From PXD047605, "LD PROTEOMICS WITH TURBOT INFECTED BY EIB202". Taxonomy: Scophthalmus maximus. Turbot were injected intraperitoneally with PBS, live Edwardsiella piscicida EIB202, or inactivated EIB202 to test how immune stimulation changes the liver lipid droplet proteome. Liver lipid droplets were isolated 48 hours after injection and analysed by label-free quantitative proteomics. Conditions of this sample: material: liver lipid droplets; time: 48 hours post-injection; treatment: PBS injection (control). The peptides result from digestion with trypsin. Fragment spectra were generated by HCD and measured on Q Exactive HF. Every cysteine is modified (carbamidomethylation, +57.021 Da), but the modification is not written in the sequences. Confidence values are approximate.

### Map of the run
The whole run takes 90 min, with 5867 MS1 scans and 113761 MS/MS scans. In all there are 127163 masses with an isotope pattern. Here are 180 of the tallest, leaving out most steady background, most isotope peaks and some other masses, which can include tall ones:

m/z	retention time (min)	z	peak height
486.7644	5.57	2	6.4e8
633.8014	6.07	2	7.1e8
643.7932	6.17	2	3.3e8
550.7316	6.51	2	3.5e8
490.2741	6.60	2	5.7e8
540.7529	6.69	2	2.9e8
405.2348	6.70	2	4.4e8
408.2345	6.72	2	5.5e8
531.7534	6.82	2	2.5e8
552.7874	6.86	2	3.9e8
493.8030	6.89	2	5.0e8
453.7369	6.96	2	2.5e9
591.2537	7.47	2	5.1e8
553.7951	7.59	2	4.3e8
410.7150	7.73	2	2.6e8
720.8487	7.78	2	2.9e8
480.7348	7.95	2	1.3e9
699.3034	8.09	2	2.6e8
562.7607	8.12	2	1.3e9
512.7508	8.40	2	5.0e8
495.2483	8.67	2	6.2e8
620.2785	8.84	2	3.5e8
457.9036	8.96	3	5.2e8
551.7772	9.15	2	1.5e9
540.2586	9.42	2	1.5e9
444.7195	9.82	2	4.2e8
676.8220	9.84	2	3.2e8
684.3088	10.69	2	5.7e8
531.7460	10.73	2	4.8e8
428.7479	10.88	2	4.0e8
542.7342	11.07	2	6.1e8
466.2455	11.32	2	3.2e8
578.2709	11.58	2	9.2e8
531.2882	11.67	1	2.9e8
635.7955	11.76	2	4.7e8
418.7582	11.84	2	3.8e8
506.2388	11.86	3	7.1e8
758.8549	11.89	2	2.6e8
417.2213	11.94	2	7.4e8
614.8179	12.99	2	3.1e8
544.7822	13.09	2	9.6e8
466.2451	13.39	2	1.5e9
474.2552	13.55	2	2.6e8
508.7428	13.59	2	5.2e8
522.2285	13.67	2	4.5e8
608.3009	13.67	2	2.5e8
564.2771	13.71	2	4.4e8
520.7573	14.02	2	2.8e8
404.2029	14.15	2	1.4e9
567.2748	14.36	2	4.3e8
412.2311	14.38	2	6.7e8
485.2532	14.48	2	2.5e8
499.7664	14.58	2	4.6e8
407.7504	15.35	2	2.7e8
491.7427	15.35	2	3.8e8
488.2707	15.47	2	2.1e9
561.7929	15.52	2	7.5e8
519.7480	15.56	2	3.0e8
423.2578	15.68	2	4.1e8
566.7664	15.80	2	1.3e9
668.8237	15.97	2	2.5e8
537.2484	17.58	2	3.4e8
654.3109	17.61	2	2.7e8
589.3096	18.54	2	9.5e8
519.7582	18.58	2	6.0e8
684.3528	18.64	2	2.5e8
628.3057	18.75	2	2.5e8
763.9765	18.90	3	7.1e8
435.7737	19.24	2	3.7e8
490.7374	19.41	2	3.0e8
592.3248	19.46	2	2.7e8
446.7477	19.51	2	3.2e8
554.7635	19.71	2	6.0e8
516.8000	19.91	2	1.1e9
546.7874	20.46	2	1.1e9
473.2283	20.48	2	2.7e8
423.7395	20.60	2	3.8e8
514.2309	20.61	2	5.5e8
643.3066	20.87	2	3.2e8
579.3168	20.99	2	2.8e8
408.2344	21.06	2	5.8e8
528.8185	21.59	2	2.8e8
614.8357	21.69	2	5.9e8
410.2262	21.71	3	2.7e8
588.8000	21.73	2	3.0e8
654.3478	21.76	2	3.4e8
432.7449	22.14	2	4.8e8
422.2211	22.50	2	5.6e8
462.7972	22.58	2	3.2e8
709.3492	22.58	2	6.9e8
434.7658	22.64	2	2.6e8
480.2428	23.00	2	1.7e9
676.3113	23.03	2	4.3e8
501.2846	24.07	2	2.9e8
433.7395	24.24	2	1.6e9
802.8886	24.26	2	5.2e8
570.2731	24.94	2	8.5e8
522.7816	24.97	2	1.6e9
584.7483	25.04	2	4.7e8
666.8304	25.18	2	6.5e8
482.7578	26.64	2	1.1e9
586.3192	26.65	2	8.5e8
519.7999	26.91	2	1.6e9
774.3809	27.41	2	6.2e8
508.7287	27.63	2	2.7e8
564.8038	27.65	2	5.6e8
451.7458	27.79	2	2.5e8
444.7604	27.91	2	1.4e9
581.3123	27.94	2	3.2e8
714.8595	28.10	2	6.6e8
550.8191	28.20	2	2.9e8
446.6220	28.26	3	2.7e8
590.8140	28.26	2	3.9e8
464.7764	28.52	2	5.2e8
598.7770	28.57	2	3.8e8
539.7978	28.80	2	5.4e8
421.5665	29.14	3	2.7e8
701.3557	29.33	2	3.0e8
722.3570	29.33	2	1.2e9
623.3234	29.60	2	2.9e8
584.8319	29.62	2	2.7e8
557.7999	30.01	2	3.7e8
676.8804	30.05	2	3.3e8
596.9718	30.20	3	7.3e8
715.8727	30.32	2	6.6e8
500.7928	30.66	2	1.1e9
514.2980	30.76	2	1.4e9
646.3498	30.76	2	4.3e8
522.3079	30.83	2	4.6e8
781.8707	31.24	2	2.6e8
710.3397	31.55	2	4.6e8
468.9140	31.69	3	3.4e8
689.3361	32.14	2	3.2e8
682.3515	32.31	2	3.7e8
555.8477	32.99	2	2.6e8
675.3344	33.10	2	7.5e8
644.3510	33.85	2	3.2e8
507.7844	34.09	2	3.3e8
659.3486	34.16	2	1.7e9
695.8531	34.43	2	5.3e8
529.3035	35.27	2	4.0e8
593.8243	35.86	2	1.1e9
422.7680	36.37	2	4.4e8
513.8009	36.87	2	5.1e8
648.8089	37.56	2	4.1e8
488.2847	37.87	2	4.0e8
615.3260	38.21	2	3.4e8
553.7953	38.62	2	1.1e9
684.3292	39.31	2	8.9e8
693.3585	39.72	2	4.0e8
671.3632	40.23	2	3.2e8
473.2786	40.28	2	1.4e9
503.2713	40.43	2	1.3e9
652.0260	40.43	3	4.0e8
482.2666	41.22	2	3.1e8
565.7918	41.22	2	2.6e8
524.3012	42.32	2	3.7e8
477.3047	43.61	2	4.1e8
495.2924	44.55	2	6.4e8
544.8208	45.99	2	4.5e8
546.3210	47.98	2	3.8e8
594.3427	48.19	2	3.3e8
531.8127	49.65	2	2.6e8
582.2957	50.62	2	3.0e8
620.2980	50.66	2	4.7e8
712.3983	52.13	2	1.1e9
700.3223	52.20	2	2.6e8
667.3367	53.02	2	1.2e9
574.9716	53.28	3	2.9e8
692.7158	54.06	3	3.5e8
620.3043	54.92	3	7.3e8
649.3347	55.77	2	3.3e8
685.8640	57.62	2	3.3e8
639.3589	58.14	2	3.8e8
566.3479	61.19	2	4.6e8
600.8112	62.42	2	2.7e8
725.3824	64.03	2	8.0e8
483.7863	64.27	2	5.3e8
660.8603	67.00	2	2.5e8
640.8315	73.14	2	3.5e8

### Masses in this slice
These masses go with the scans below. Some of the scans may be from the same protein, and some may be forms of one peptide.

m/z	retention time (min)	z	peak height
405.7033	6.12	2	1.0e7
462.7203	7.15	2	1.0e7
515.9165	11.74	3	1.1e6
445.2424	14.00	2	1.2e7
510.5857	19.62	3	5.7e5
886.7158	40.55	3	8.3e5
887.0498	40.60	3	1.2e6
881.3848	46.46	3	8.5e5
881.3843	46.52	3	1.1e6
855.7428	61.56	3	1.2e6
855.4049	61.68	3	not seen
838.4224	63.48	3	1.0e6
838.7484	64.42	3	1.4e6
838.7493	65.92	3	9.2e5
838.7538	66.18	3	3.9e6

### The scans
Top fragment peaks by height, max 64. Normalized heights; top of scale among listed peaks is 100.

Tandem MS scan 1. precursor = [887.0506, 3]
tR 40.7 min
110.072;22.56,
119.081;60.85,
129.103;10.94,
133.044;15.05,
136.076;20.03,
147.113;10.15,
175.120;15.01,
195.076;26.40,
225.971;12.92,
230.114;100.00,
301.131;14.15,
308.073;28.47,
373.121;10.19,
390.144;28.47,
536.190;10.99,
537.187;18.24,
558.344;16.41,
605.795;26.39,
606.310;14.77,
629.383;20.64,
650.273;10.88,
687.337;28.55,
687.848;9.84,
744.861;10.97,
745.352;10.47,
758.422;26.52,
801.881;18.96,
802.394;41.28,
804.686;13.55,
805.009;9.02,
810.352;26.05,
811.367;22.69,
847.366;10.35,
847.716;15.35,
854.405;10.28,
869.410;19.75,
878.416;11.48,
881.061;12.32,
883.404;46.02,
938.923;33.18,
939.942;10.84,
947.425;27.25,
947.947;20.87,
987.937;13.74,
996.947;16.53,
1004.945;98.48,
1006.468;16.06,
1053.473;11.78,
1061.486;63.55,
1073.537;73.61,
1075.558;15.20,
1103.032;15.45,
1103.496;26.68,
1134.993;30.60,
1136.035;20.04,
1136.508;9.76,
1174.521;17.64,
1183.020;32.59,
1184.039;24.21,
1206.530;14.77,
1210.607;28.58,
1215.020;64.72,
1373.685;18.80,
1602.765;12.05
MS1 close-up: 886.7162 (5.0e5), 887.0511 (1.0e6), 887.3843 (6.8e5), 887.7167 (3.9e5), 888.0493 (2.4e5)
Fragment matches: 230.11 b2, 1004.95 y16^2, 1073.54 y9, 1215.02 y19^2, 1061.49 y17^2, 883.40 y14^2, 938.92 y15-NH3^2, 1183.02 y19-CH4SO^2, 1134.99 y18^2, 1210.61 y10, 687.34 y11^2, 308.07 int CM[+15.9949], 390.14 b3, 947.43 y15^2, 758.42 y7, 605.80 y10^2, 810.35 y19^3, 110.07 immonium H, 629.38 y6, 136.08 immonium Y, 801.88 y13^2, 1373.69 y11, 537.19 b4, 558.34 y5, 133.04 immonium C(cam), 175.12 y1, 301.13 int YH, 536.19 int CM[+15.9949]ID, 744.86 y12^2, 650.27 b5, 373.12 b3-NH3
Top candidate: TQCM[+15.9949]IDQYNDYHWEEAGLNVR with an M+1 precursor
Assignment confidence: secure
Source protein: Phosphate regulating endopeptidase homolog, X-linked (F2P81_019566, A0A6A4S7H0)

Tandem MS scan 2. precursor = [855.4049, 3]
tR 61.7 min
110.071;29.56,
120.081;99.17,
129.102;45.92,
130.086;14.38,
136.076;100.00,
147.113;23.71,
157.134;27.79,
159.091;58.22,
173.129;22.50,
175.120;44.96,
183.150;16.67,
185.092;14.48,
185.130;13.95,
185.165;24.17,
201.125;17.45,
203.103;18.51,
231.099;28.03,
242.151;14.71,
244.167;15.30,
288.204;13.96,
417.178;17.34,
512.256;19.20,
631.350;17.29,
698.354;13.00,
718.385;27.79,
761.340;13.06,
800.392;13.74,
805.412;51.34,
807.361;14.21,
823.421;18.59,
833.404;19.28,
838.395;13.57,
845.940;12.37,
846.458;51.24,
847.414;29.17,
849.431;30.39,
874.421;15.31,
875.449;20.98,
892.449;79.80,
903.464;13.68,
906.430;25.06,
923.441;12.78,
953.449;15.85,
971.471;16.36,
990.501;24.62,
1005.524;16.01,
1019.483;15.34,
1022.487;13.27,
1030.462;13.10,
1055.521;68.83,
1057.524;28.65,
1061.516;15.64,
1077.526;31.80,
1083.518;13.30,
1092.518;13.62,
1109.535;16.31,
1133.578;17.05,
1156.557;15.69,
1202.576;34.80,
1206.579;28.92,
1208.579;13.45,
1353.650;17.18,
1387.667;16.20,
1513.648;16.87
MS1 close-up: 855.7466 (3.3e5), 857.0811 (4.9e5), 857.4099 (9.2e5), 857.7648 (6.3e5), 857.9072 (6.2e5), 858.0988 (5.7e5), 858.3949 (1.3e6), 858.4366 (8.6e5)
Fragment matches: 136.08 immonium Y, 120.08 immonium F, 892.45 y8, 1055.52 y9, 159.09 immonium W, 805.41 y7, 175.12 y1, 1202.58 y10, 231.10 b2, 718.39 y6, 173.13 int TV-CO, 203.10 a2, 201.13 int TV, 417.18 b3, 631.35 y5, 1387.67 y12, 242.15 int QI, 288.20 y2
Top candidate: TEWFTNPTTVNAFYSSSTNQIR
Assignment confidence: secure
Source protein: Phosphate regulating endopeptidase homolog, X-linked (F2P81_019566, A0A6A4S7H0)

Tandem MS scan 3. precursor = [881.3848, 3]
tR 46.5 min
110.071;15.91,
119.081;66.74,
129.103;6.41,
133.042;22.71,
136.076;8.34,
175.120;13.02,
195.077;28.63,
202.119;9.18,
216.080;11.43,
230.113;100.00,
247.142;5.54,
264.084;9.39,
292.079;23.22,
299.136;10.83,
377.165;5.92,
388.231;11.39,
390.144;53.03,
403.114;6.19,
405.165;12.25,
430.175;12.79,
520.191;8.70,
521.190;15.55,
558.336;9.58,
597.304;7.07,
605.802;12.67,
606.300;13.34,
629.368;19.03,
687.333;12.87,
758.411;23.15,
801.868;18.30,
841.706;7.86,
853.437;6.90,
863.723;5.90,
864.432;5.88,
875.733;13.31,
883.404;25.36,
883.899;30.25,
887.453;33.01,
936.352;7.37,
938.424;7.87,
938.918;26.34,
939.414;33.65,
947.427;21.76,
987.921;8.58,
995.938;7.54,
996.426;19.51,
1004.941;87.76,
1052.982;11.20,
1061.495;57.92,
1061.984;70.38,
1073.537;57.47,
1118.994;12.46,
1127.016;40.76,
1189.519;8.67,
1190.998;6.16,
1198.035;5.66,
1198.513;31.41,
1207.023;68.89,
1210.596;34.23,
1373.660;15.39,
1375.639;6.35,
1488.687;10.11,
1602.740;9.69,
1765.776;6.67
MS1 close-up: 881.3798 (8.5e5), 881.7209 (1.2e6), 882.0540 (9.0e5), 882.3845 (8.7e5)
Fragment matches: 230.11 b2, 1004.94 y16^2, 1207.02 y19^2, 1061.50 y17^2, 1073.54 y9, 390.14 b3, 1127.02 y18^2, 1210.60 y10, 939.41 y15-NH3^2 M+1, 887.45 y8, 1198.51 y19-NH3^2, 883.90 y14^2 M+1, 938.92 y15-NH3^2, 883.40 y14^2, 292.08 int CM, 758.41 y7, 133.04 immonium C(cam), 947.43 y15^2, 996.43 y16-NH3^2, 629.37 y6, 801.87 y13^2, 110.07 immonium H, 521.19 b4, 1373.66 y11, 606.30 y10^2 M+1, 175.12 y1, 687.33 y11^2, 605.80 y10^2, 405.17 int CMI, 388.23 y3, 1052.98 y17-NH3^2, 1488.69 y12, 1602.74 y13, 558.34 y5, 264.08 int CM-CO, 202.12 a2, 520.19 int CMID, 136.08 immonium Y, 938.42 y15-H2O^2, 995.94 y16-H2O^2, 1765.78 y14
Top candidate: TQCMIDQYNDYHWEEAGLNVR
Assignment confidence: secure
Source protein: Phosphate regulating endopeptidase homolog, X-linked (F2P81_019566, A0A6A4S7H0)

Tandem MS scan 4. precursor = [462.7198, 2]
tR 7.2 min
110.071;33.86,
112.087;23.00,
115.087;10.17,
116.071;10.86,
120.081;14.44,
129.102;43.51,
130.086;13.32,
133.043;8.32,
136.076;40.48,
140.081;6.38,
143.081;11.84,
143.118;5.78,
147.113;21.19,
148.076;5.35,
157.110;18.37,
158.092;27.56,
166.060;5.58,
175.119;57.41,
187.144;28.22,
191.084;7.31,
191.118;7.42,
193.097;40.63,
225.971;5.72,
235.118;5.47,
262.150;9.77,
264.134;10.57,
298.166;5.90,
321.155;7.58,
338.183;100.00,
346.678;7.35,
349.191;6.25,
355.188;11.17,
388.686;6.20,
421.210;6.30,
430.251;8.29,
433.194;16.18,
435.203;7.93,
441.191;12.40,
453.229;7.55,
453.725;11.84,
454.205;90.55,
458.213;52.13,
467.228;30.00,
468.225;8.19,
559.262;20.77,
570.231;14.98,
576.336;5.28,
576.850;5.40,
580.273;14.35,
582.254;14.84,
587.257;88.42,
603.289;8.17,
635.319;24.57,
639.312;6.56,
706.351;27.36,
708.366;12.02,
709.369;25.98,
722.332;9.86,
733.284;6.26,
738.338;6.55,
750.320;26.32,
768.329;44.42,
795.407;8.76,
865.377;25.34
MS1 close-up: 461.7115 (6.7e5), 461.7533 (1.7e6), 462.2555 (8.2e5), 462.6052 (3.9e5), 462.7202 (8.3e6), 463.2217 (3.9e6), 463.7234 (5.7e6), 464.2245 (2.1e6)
Fragment matches: nothing assigned
Top candidate: unknown

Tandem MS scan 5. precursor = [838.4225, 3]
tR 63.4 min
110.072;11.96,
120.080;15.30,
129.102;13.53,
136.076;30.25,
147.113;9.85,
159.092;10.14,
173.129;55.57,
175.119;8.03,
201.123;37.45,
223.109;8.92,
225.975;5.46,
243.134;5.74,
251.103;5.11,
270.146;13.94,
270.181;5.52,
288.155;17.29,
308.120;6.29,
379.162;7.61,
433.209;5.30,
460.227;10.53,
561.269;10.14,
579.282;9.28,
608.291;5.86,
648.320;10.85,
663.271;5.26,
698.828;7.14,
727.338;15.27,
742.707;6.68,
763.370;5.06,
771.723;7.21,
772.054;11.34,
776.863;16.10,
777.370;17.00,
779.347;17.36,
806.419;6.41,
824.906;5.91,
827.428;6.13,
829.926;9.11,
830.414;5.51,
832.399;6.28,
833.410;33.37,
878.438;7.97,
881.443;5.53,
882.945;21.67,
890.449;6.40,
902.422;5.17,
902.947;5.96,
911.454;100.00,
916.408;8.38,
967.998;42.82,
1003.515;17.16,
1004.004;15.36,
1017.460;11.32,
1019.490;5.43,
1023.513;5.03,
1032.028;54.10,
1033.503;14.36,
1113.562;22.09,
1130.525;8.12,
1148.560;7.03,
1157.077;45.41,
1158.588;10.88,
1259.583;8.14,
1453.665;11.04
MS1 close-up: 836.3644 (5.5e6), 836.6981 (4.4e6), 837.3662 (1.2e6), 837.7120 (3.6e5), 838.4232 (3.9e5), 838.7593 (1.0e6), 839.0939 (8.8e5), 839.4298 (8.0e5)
Fragment matches: 911.45 y17^2, 173.13 a2, 1032.03 y20^2, 1157.08 y22^2, 968.00 y18^2, 201.12 b2, 833.41 y15^2, 136.08 immonium Y, 1113.56 y21^2, 882.95 y16^2, 779.35 y7, 288.16 b3, 1003.52 y19^2, 777.37 y14^2 M+1, 776.86 y14^2, 120.08 immonium F, 727.34 y13^2, 270.15 b3-H2O, 110.07 immonium H, 772.05 y22^3 M+1, 1017.46 y9, 1453.67 y13, 460.23 y4, 561.27 b6-H2O, 579.28 b6, 223.11 int SY-CO, 916.41 y8, 1259.58 y11, 1130.53 y10, 175.12 y1, 379.16 int SYGA, 771.72 y22^3, 698.83 y12^2, 1148.56 y22-NH3^2, 742.71 y21^3, 902.95 y17-NH3^2, 824.91 y15-NH3^2, 243.13 int EL, 270.18 int IGV, 433.21 b4-H2O, 251.10 int SY, 1023.51 y20-NH3^2
Top candidate: SLSYGAIGVIVGHELTHGFDNNGR
Assignment confidence: secure
Source protein: Phosphate regulating endopeptidase homolog, X-linked (F2P81_019566, A0A6A4S7H0)

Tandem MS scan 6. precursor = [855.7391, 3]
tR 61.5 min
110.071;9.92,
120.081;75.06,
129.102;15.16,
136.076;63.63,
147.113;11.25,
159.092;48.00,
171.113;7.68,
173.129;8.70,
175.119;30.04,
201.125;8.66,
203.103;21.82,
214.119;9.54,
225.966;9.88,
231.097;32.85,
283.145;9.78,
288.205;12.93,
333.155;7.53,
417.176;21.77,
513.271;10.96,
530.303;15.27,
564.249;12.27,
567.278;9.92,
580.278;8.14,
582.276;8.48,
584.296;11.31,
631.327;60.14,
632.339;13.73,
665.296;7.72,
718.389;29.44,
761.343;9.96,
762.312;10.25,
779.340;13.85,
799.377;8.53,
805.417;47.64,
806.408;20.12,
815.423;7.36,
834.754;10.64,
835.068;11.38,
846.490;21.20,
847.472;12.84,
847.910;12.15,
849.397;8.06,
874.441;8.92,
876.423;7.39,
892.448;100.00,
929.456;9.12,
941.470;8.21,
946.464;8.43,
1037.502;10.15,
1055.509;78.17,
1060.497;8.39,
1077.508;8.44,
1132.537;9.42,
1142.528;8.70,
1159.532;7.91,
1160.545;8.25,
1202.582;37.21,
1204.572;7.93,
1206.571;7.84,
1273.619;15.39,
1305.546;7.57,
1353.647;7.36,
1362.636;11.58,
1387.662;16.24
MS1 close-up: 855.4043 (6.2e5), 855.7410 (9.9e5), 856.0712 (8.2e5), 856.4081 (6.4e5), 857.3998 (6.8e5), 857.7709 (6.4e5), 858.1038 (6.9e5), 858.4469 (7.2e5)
Fragment matches: 892.45 y8, 1055.51 y9, 120.08 immonium F, 136.08 immonium Y, 159.09 immonium W, 805.42 y7, 1202.58 y10, 231.10 b2, 175.12 y1, 718.39 y6, 203.10 a2, 417.18 b3, 1387.66 y12, 1273.62 y11, 530.30 y4, 779.34 b6, 288.21 y2, 564.25 b4, 1362.64 b12, 513.27 y4-NH3, 762.31 b6-NH3, 1037.50 y9-H2O, 214.12 int VN, 874.44 y8-H2O, 173.13 int TV-CO, 201.13 int TV, 1160.55 b10-NH3, 941.47 y17-H2O^2, 849.40 precursor-H2O^3, 1159.53 b10-H2O, 665.30 b5, 333.16 int NAF
Top candidate: TEWFTNPTTVNAFYSSSTNQIR with an M+1 precursor
Assignment confidence: secure
Source protein: Phosphate regulating endopeptidase homolog, X-linked (F2P81_019566, A0A6A4S7H0)

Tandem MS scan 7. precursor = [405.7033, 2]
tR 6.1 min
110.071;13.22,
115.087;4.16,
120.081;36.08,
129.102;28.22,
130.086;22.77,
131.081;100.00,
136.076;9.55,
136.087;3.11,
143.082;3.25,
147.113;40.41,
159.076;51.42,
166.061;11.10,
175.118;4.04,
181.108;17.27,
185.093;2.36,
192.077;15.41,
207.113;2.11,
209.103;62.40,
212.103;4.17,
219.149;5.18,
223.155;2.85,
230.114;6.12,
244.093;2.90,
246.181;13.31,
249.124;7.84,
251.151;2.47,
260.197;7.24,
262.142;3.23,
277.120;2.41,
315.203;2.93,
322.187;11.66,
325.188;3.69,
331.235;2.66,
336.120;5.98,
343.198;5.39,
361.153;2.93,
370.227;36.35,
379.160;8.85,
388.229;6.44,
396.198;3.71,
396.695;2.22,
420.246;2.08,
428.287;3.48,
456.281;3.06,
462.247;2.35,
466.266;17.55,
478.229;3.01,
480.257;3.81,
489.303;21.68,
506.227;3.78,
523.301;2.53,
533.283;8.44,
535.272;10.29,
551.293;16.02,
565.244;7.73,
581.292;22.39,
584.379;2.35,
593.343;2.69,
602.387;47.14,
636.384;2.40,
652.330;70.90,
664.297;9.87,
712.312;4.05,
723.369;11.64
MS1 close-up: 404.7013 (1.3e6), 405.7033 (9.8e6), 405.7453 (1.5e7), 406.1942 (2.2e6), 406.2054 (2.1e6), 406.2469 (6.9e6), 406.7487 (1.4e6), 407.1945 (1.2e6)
Fragment matches: nothing assigned
Top candidate: unknown
Part of the spectrum fits: AHLGTALK [z=2] - 147.11 y1, 209.10 b2, 260.20 y2, 322.19 b3, 331.24 y3, 480.26 b5, 489.30 y5, 551.29 b6, 602.39 y6

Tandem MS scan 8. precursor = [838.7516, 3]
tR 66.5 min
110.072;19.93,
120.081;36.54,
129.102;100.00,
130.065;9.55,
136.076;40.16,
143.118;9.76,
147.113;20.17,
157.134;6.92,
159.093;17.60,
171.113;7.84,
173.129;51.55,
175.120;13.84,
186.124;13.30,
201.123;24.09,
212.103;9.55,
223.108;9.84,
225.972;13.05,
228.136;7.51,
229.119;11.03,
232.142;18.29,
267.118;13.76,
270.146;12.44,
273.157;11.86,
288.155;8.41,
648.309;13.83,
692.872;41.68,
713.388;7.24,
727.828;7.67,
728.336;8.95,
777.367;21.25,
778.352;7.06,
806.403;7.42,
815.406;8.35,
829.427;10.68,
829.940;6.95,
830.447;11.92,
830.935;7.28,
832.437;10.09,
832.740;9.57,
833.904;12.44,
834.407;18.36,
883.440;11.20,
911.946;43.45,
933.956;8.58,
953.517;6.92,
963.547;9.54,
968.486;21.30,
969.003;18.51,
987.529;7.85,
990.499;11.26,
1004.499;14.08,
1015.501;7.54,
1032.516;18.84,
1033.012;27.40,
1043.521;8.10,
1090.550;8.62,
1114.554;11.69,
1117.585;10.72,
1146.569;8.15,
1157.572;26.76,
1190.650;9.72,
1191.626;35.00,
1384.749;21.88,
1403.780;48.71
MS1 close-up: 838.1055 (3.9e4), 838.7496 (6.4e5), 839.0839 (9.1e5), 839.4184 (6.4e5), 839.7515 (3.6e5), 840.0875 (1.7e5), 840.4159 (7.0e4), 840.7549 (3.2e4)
Relative to scan 5, this peptide measures about 0.99 Da heavier. Recurring here: scan 5's b2, b3 and y1. Shifted by that mass, divided by the ion's charge: that scan's y13^2 to 727.83, y14^2 to 777.37, y15^2 to 833.90, y16^2 to 883.44, y17^2 to 911.95.
Fragment matches: 173.13 a2, 911.95 y17^2, 136.08 immonium Y, 120.08 immonium F, 1033.01 y20^2 M+1, 1157.57 y22^2, 201.12 b2, 968.49 y18^2, 777.37 y14^2, 110.07 immonium H, 1032.52 y20^2, 834.41 y15^2 M+1, 232.14 y2, 175.12 y1, 833.90 y15^2, 270.15 b3-H2O, 830.45 b9-H2O, 883.44 y16^2, 832.74 precursor-H2O^3, 728.34 y13^2 M+1, 288.16 b3, 727.83 y13^2
Top candidate: SLSYGAIGVIVGHELTHGFDNN[+0.9840]GR
Assignment confidence: probable
Also possible: SLSYGAIGVIVGHELTHGFDN[+0.9840]NGR [outside chance]
Too few site-determining ions to place the modification firmly.
Source protein: Phosphate regulating endopeptidase homolog, X-linked (F2P81_019566, A0A6A4S7H0)

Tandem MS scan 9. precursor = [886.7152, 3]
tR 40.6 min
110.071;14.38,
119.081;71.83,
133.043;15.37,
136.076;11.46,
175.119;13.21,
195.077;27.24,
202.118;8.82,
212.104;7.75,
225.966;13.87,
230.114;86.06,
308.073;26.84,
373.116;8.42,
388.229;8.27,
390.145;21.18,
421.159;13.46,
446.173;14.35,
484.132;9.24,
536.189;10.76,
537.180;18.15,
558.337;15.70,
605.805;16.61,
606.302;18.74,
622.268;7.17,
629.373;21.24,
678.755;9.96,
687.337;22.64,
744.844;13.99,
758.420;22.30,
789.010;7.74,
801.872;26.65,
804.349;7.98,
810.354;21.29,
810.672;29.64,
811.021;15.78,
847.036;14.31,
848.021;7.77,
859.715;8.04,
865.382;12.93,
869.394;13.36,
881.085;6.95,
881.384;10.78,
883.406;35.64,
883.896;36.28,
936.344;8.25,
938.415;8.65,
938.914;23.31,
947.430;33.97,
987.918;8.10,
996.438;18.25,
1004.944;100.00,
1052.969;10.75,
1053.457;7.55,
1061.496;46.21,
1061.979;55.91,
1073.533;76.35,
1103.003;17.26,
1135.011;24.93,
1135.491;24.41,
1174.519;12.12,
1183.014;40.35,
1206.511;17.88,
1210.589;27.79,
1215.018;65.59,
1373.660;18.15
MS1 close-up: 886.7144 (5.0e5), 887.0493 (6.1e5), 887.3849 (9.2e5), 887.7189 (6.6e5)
Against scan 3, the neutral mass is about 15.99 Da heavier. The peaks in common include scan 3's y10^2, y11, y11^2, y13^2, y14^2, y15^2, y16^2 and y17^2. Shifted by that mass, divided by the ion's charge: scan 3's b4 to 537.18, y18^2 to 1135.01, y19^2 to 1215.02.
Fragment matches: 1004.94 y16^2, 230.11 b2, 1073.53 y9, 1215.02 y19^2, 1061.50 y17^2, 1183.01 y19-CH4SO^2, 883.41 y14^2, 947.43 y15^2, 1210.59 y10, 308.07 int CM[+15.9949], 801.87 y13^2, 1135.01 y18^2, 938.91 y15-NH3^2, 687.34 y11^2, 758.42 y7, 810.35 y19^3, 629.37 y6, 390.15 b3, 606.30 y10^2 M+1, 996.44 y16-NH3^2, 537.18 b4, 1373.66 y11, 1206.51 y19-NH3^2, 1103.00 y18-CH4SO^2, 605.81 y10^2, 558.34 y5, 133.04 immonium C(cam), 110.07 immonium H, 744.84 y12^2, 421.16 int CM[+15.9949]I, 175.12 y1, 865.38 precursor-CH4SO^3, 136.08 immonium Y, 536.19 int CM[+15.9949]ID, 1052.97 y17-NH3^2, 202.12 a2, 938.42 y15-H2O^2, 373.12 b3-NH3, 388.23 y3, 212.10 b2-H2O
Top candidate: TQCM[+15.9949]IDQYNDYHWEEAGLNVR
Assignment confidence: secure
Source protein: Phosphate regulating endopeptidase homolog, X-linked (F2P81_019566, A0A6A4S7H0)

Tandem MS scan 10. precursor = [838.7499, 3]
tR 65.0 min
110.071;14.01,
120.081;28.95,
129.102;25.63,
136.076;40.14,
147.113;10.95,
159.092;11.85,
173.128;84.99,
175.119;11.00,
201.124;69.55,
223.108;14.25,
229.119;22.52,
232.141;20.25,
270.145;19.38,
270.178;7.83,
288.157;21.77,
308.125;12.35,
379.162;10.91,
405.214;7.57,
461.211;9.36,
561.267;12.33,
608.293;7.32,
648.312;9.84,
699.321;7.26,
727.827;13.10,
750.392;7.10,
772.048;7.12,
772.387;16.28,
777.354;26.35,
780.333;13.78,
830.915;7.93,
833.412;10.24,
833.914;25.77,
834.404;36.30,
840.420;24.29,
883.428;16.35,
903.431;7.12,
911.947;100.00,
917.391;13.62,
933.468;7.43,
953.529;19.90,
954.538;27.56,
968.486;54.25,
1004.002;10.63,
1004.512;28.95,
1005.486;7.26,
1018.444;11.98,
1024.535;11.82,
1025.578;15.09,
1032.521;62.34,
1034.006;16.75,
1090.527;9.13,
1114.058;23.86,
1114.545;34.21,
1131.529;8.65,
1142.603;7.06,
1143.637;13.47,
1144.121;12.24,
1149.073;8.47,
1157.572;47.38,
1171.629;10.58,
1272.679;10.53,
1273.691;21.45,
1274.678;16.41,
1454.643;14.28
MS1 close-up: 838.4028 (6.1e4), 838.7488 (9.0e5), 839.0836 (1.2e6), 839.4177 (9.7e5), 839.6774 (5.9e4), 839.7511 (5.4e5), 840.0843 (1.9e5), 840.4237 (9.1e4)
Same precursor as scan 8, but 2 min earlier. Shared peaks include that scan's y13^2, y14^2, y15^2, y16^2, y17^2, y18^2, y20^2 and y22^2.
Fragment matches: 911.95 y17^2, 173.13 a2, 201.12 b2, 1032.52 y20^2, 968.49 y18^2, 1157.57 y22^2, 136.08 immonium Y, 120.08 immonium F, 777.35 y14^2, 833.91 y15^2, 1114.06 y21^2, 288.16 b3, 232.14 y2, 270.15 b3-H2O, 883.43 y16^2, 772.39 y22^3 M+1, 1454.64 y13, 110.07 immonium H, 780.33 y7, 917.39 y8, 727.83 y13^2, 308.13 int SYG, 561.27 b6-H2O, 1018.44 y9, 175.12 y1, 379.16 int SYGA, 1004.00 y19^2, 461.21 y4, 1131.53 y10, 1149.07 y22-NH3^2, 405.21 int YGAI, 699.32 y12^2, 772.05 y22^3, 903.43 y17-NH3^2
Top candidate: SLSYGAIGVIVGHELTHGFDNN[+0.9840]GR
Assignment confidence: probable
Also possible: SLSYGAIGVIVGHELTHGFDN[+0.9840]NGR [outside chance]
Too few site-determining ions to place the modification firmly.
Source protein: Phosphate regulating endopeptidase homolog, X-linked (F2P81_019566, A0A6A4S7H0)

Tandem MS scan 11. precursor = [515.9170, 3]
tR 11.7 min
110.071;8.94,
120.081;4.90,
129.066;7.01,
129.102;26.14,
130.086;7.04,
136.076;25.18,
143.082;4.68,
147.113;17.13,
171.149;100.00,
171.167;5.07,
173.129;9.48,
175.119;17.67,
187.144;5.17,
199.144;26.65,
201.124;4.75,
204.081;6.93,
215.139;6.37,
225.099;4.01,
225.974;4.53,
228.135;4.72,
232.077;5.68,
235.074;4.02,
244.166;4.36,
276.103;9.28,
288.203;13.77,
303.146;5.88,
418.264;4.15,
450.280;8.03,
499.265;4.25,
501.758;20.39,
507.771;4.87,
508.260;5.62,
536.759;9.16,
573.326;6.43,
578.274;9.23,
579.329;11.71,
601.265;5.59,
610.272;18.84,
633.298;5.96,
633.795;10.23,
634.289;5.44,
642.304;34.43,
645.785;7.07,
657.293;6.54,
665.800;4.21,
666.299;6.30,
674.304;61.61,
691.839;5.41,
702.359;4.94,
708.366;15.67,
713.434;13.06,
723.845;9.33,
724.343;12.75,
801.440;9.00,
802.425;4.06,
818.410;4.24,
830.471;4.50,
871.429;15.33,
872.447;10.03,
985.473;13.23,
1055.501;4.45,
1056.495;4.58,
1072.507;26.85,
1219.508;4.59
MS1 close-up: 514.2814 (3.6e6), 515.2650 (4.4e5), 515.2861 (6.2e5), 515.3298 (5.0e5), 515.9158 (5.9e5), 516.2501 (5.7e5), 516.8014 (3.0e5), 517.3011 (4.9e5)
Fragment matches: 171.15 a2, 674.30 y11^2, 642.30 y11-CH4SO^2, 1072.51 y8, 199.14 b2, 129.10 y1-H2O, 136.08 immonium Y, 610.27 y9^2, 147.11 y1, 708.37 y5, 871.43 y6, 985.47 y7, 724.34 y12^2 M+1, 579.33 y4, 723.85 y12^2, 276.10 int GAM[+15.9949], 578.27 y9-CH4SO^2, 536.76 y8^2, 450.28 y3, 645.79 y10^2, 130.09 y1-NH3, 129.07 int GA, 657.29 b7-H2O, 666.30 y11-NH3^2 M+1, 601.27 y9-H2O^2, 691.84 y12-CH4SO^2, 120.08 immonium F, 228.14 int VGA, 665.80 y11-NH3^2, 235.07 int M[+15.9949]S
Top candidate: VVGAM[+15.9949]SNYEEFRK
Assignment confidence: secure
Source protein: Phosphate regulating endopeptidase homolog, X-linked (F2P81_019566, A0A6A4S7H0)

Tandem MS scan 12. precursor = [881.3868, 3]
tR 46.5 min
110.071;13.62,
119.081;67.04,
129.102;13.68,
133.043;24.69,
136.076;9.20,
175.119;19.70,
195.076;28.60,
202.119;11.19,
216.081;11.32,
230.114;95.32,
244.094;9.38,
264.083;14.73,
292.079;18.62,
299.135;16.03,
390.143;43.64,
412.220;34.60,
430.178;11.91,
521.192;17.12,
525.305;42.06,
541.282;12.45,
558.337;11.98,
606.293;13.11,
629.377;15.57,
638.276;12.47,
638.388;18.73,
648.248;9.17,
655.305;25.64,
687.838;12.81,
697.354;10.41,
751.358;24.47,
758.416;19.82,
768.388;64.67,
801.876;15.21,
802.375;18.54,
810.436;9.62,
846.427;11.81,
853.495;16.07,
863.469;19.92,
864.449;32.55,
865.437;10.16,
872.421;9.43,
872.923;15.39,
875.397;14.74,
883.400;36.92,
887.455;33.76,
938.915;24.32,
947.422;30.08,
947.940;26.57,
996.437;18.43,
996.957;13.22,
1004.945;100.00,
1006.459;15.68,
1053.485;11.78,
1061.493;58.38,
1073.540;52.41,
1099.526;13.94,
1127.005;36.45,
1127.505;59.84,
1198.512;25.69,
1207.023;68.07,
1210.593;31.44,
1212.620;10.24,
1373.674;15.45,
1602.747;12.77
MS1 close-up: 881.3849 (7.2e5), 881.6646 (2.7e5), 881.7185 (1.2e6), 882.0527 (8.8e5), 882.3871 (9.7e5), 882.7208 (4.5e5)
Same precursor as scan 3 and at about the same time. Shared peaks include that scan's y13, y13^2, y14^2, y15^2, y16^2, y17^2, y18^2 and y19^2.
Fragment matches: 1004.95 y16^2, 230.11 b2, 1207.02 y19^2, 1127.51 y18^2 M+1, 1061.49 y17^2, 1073.54 y9, 390.14 b3, 883.40 y14^2, 1127.01 y18^2, 887.46 y8, 1210.59 y10, 947.42 y15^2, 1198.51 y19-NH3^2, 133.04 immonium C(cam), 938.92 y15-NH3^2, 758.42 y7, 175.12 y1, 292.08 int CM, 802.38 y13^2 M+1, 996.44 y16-NH3^2, 521.19 b4, 629.38 y6, 1373.67 y11, 801.88 y13^2, 875.40 precursor-H2O^3, 264.08 int CM-CO, 110.07 immonium H, 1602.75 y13, 558.34 y5, 202.12 a2, 244.09 int DQ, 136.08 immonium Y
Top candidate: TQCMIDQYNDYHWEEAGLNVR
Assignment confidence: secure
Source protein: Phosphate regulating endopeptidase homolog, X-linked (F2P81_019566, A0A6A4S7H0)

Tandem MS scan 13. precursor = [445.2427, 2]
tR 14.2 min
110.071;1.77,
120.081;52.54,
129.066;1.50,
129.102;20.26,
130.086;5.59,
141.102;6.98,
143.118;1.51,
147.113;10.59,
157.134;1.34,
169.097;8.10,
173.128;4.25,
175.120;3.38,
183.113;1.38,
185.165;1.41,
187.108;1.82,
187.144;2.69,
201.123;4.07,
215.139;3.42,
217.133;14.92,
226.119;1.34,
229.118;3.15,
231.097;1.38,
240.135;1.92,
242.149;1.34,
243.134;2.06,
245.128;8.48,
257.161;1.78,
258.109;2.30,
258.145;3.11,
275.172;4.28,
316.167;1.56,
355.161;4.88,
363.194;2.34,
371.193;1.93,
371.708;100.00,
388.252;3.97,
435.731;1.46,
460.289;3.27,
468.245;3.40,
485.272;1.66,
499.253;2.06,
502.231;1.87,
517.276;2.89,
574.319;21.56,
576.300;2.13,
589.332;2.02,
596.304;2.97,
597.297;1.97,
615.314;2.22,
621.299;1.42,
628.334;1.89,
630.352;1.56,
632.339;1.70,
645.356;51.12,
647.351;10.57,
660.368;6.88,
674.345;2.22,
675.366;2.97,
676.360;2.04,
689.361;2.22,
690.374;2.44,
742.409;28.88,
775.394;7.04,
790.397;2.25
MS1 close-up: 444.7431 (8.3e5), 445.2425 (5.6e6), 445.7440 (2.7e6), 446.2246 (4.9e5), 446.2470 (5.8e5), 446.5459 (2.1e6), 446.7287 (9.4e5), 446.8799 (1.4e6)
Fragment matches: 371.71 y7^2, 120.08 immonium F, 645.36 y6, 742.41 y7, 574.32 y5, 129.10 y1-H2O, 217.13 a2, 147.11 y1, 245.13 b2, 169.10 int PA, 141.10 int PA-CO, 130.09 y1-NH3, 355.16 int PAGE, 275.17 y2, 388.25 y3, 215.14 int EL-CO, 468.25 int PAGEL, 258.15 y2-NH3, 596.30 int PAGELQ, 363.19 y7-NH3^2, 258.11 int AGE, 615.31 b6, 243.13 int EL, 371.19 int ELQ, 628.33 y6-NH3, 502.23 b5, 257.16 y2-H2O, 316.17 b3, 129.07 int AG, 226.12 int PAG, 242.15 int LQ
Top candidate: FPAGELQK
Assignment confidence: secure
Source protein: Phosphate regulating endopeptidase homolog, X-linked (F2P81_019566, A0A6A4S7H0)

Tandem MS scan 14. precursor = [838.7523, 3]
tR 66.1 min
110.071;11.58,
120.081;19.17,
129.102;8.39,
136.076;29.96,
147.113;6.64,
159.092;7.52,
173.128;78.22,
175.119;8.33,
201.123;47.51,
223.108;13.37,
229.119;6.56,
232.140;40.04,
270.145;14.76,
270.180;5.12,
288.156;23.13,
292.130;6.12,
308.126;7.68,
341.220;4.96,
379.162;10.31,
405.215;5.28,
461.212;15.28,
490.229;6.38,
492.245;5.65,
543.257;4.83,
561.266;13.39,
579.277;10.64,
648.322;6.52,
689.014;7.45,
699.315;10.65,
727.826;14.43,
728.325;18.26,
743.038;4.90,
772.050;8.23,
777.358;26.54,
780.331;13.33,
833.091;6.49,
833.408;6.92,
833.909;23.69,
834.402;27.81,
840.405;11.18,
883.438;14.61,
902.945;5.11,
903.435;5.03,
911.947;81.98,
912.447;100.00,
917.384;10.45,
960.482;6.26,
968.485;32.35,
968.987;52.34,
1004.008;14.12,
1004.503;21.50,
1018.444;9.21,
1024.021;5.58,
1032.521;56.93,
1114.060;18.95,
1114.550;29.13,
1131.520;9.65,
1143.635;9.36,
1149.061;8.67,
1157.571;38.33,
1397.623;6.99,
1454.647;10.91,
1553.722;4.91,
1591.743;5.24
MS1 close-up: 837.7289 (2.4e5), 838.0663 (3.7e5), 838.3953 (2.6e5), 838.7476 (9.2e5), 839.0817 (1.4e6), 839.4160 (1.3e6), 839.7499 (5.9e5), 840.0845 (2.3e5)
Same precursor as scan 8 and at about the same time. Shared peaks include scan 8's y13^2, y14^2, y15^2, y16^2, y17^2, y18^2, y20^2 and y22^2.
Fragment matches: 912.45 y17^2 M+1, 911.95 y17^2, 173.13 a2, 1032.52 y20^2, 968.99 y18^2 M+1, 201.12 b2, 232.14 y2, 1157.57 y22^2, 968.49 y18^2, 136.08 immonium Y, 777.36 y14^2, 833.91 y15^2, 288.16 b3, 1004.50 y19^2 M+1, 120.08 immonium F, 1114.06 y21^2, 728.33 y13^2 M+1, 461.21 y4, 270.15 b3-H2O, 883.44 y16^2, 727.83 y13^2, 1004.01 y19^2, 561.27 b6-H2O, 780.33 y7, 110.07 immonium H, 1454.65 y13, 699.32 y12^2, 579.28 b6, 917.38 y8, 379.16 int SYGA, 1131.52 y10, 1018.44 y9, 1149.06 y22-NH3^2, 175.12 y1, 772.05 y22^3, 308.13 int SYG, 1397.62 y12, 490.23 b5-H2O, 292.13 int YGA, 405.22 int YGAI, 270.18 int IGV, 902.95 y17-H2O^2, 903.44 y17-NH3^2, 341.22 int AIGV, 1553.72 y14, 743.04 y21^3
Top candidate: SLSYGAIGVIVGHELTHGFDNN[+0.9840]GR
Assignment confidence: secure
Source protein: Phosphate regulating endopeptidase homolog, X-linked (F2P81_019566, A0A6A4S7H0)

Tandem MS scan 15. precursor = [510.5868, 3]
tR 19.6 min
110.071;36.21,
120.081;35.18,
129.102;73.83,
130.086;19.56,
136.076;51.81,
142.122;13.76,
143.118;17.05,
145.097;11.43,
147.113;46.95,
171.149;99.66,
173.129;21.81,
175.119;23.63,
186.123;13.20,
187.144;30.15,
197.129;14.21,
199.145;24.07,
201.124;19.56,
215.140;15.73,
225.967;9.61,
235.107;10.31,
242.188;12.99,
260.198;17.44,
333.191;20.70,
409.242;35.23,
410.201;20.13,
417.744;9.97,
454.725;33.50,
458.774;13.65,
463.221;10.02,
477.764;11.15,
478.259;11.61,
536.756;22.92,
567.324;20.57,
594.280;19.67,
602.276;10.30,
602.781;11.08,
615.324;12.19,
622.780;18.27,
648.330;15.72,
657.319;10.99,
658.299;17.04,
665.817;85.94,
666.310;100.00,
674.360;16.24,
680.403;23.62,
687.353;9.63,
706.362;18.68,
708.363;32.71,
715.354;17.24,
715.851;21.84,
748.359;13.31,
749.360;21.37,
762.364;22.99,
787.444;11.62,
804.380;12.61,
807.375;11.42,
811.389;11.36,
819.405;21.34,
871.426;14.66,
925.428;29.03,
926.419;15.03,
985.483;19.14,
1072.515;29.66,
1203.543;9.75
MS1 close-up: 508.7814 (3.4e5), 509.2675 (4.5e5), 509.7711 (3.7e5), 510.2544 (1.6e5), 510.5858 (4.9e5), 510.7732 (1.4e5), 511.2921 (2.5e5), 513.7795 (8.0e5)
Compared with scan 11, the neutral mass is about 15.99 Da lighter. Recurring here: that scan's b2, y1, y5, y6, y7, y8 and y8^2. Moved by the same mass, divided by the ion's charge: that scan's y9^2 to 602.28, y11^2 to 666.31, y12^2 to 715.85.
Fragment matches: 666.31 y11^2, 171.15 a2, 129.10 y1-H2O, 136.08 immonium Y, 147.11 y1, 120.08 immonium F, 708.36 y5, 1072.52 y8, 199.15 b2, 536.76 y8^2, 715.85 y12^2, 130.09 y1-NH3, 985.48 y7, 871.43 y6, 804.38 b8-H2O, 602.78 y9^2 M+1, 602.28 y9^2, 1203.54 y9
Top candidate: VVGAMSNYEEFRK
Assignment confidence: secure
Source protein: Phosphate regulating endopeptidase homolog, X-linked (F2P81_019566, A0A6A4S7H0)

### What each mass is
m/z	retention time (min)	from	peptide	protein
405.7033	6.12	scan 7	unlabelled	-
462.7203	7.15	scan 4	unlabelled	-
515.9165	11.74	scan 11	VVGAM[+15.9949]SNYEEFRK	Phosphate regulating endopeptidase homolog, X-linked (A0A6A4S7H0)
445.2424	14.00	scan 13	FPAGELQK	Phosphate regulating endopeptidase homolog, X-linked (A0A6A4S7H0)
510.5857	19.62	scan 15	VVGAMSNYEEFRK	Phosphate regulating endopeptidase homolog, X-linked (A0A6A4S7H0)
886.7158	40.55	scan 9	TQCM[+15.9949]IDQYNDYHWEEAGLNVR	Phosphate regulating endopeptidase homolog, X-linked (A0A6A4S7H0)
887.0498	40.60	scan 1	TQCM[+15.9949]IDQYNDYHWEEAGLNVR with an M+1 precursor	Phosphate regulating endopeptidase homolog, X-linked (A0A6A4S7H0)
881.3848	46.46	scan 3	TQCMIDQYNDYHWEEAGLNVR	Phosphate regulating endopeptidase homolog, X-linked (A0A6A4S7H0)
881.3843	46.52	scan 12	TQCMIDQYNDYHWEEAGLNVR	Phosphate regulating endopeptidase homolog, X-linked (A0A6A4S7H0)
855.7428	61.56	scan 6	TEWFTNPTTVNAFYSSSTNQIR with an M+1 precursor	Phosphate regulating endopeptidase homolog, X-linked (A0A6A4S7H0)
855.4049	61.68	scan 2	TEWFTNPTTVNAFYSSSTNQIR	Phosphate regulating endopeptidase homolog, X-linked (A0A6A4S7H0)
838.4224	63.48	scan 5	SLSYGAIGVIVGHELTHGFDNNGR	Phosphate regulating endopeptidase homolog, X-linked (A0A6A4S7H0)
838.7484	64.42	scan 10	SLSYGAIGVIVGHELTHGFDNN[+0.9840]GR (site uncertain)	Phosphate regulating endopeptidase homolog, X-linked (A0A6A4S7H0)
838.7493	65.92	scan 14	SLSYGAIGVIVGHELTHGFDNN[+0.9840]GR	Phosphate regulating endopeptidase homolog, X-linked (A0A6A4S7H0)
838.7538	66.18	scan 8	SLSYGAIGVIVGHELTHGFDNN[+0.9840]GR (site uncertain)	Phosphate regulating endopeptidase homolog, X-linked (A0A6A4S7H0)

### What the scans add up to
- Scans 1, 2, 3, 5, 6, 8, 9, 10, 11, 12, 13, 14 and 15: 5 peptides of Phosphate regulating endopeptidase homolog, X-linked (F2P81_019566, A0A6A4S7H0). These scans cover residues 501-530, 541-564, 588-608 and 690-702 of its 762 residues.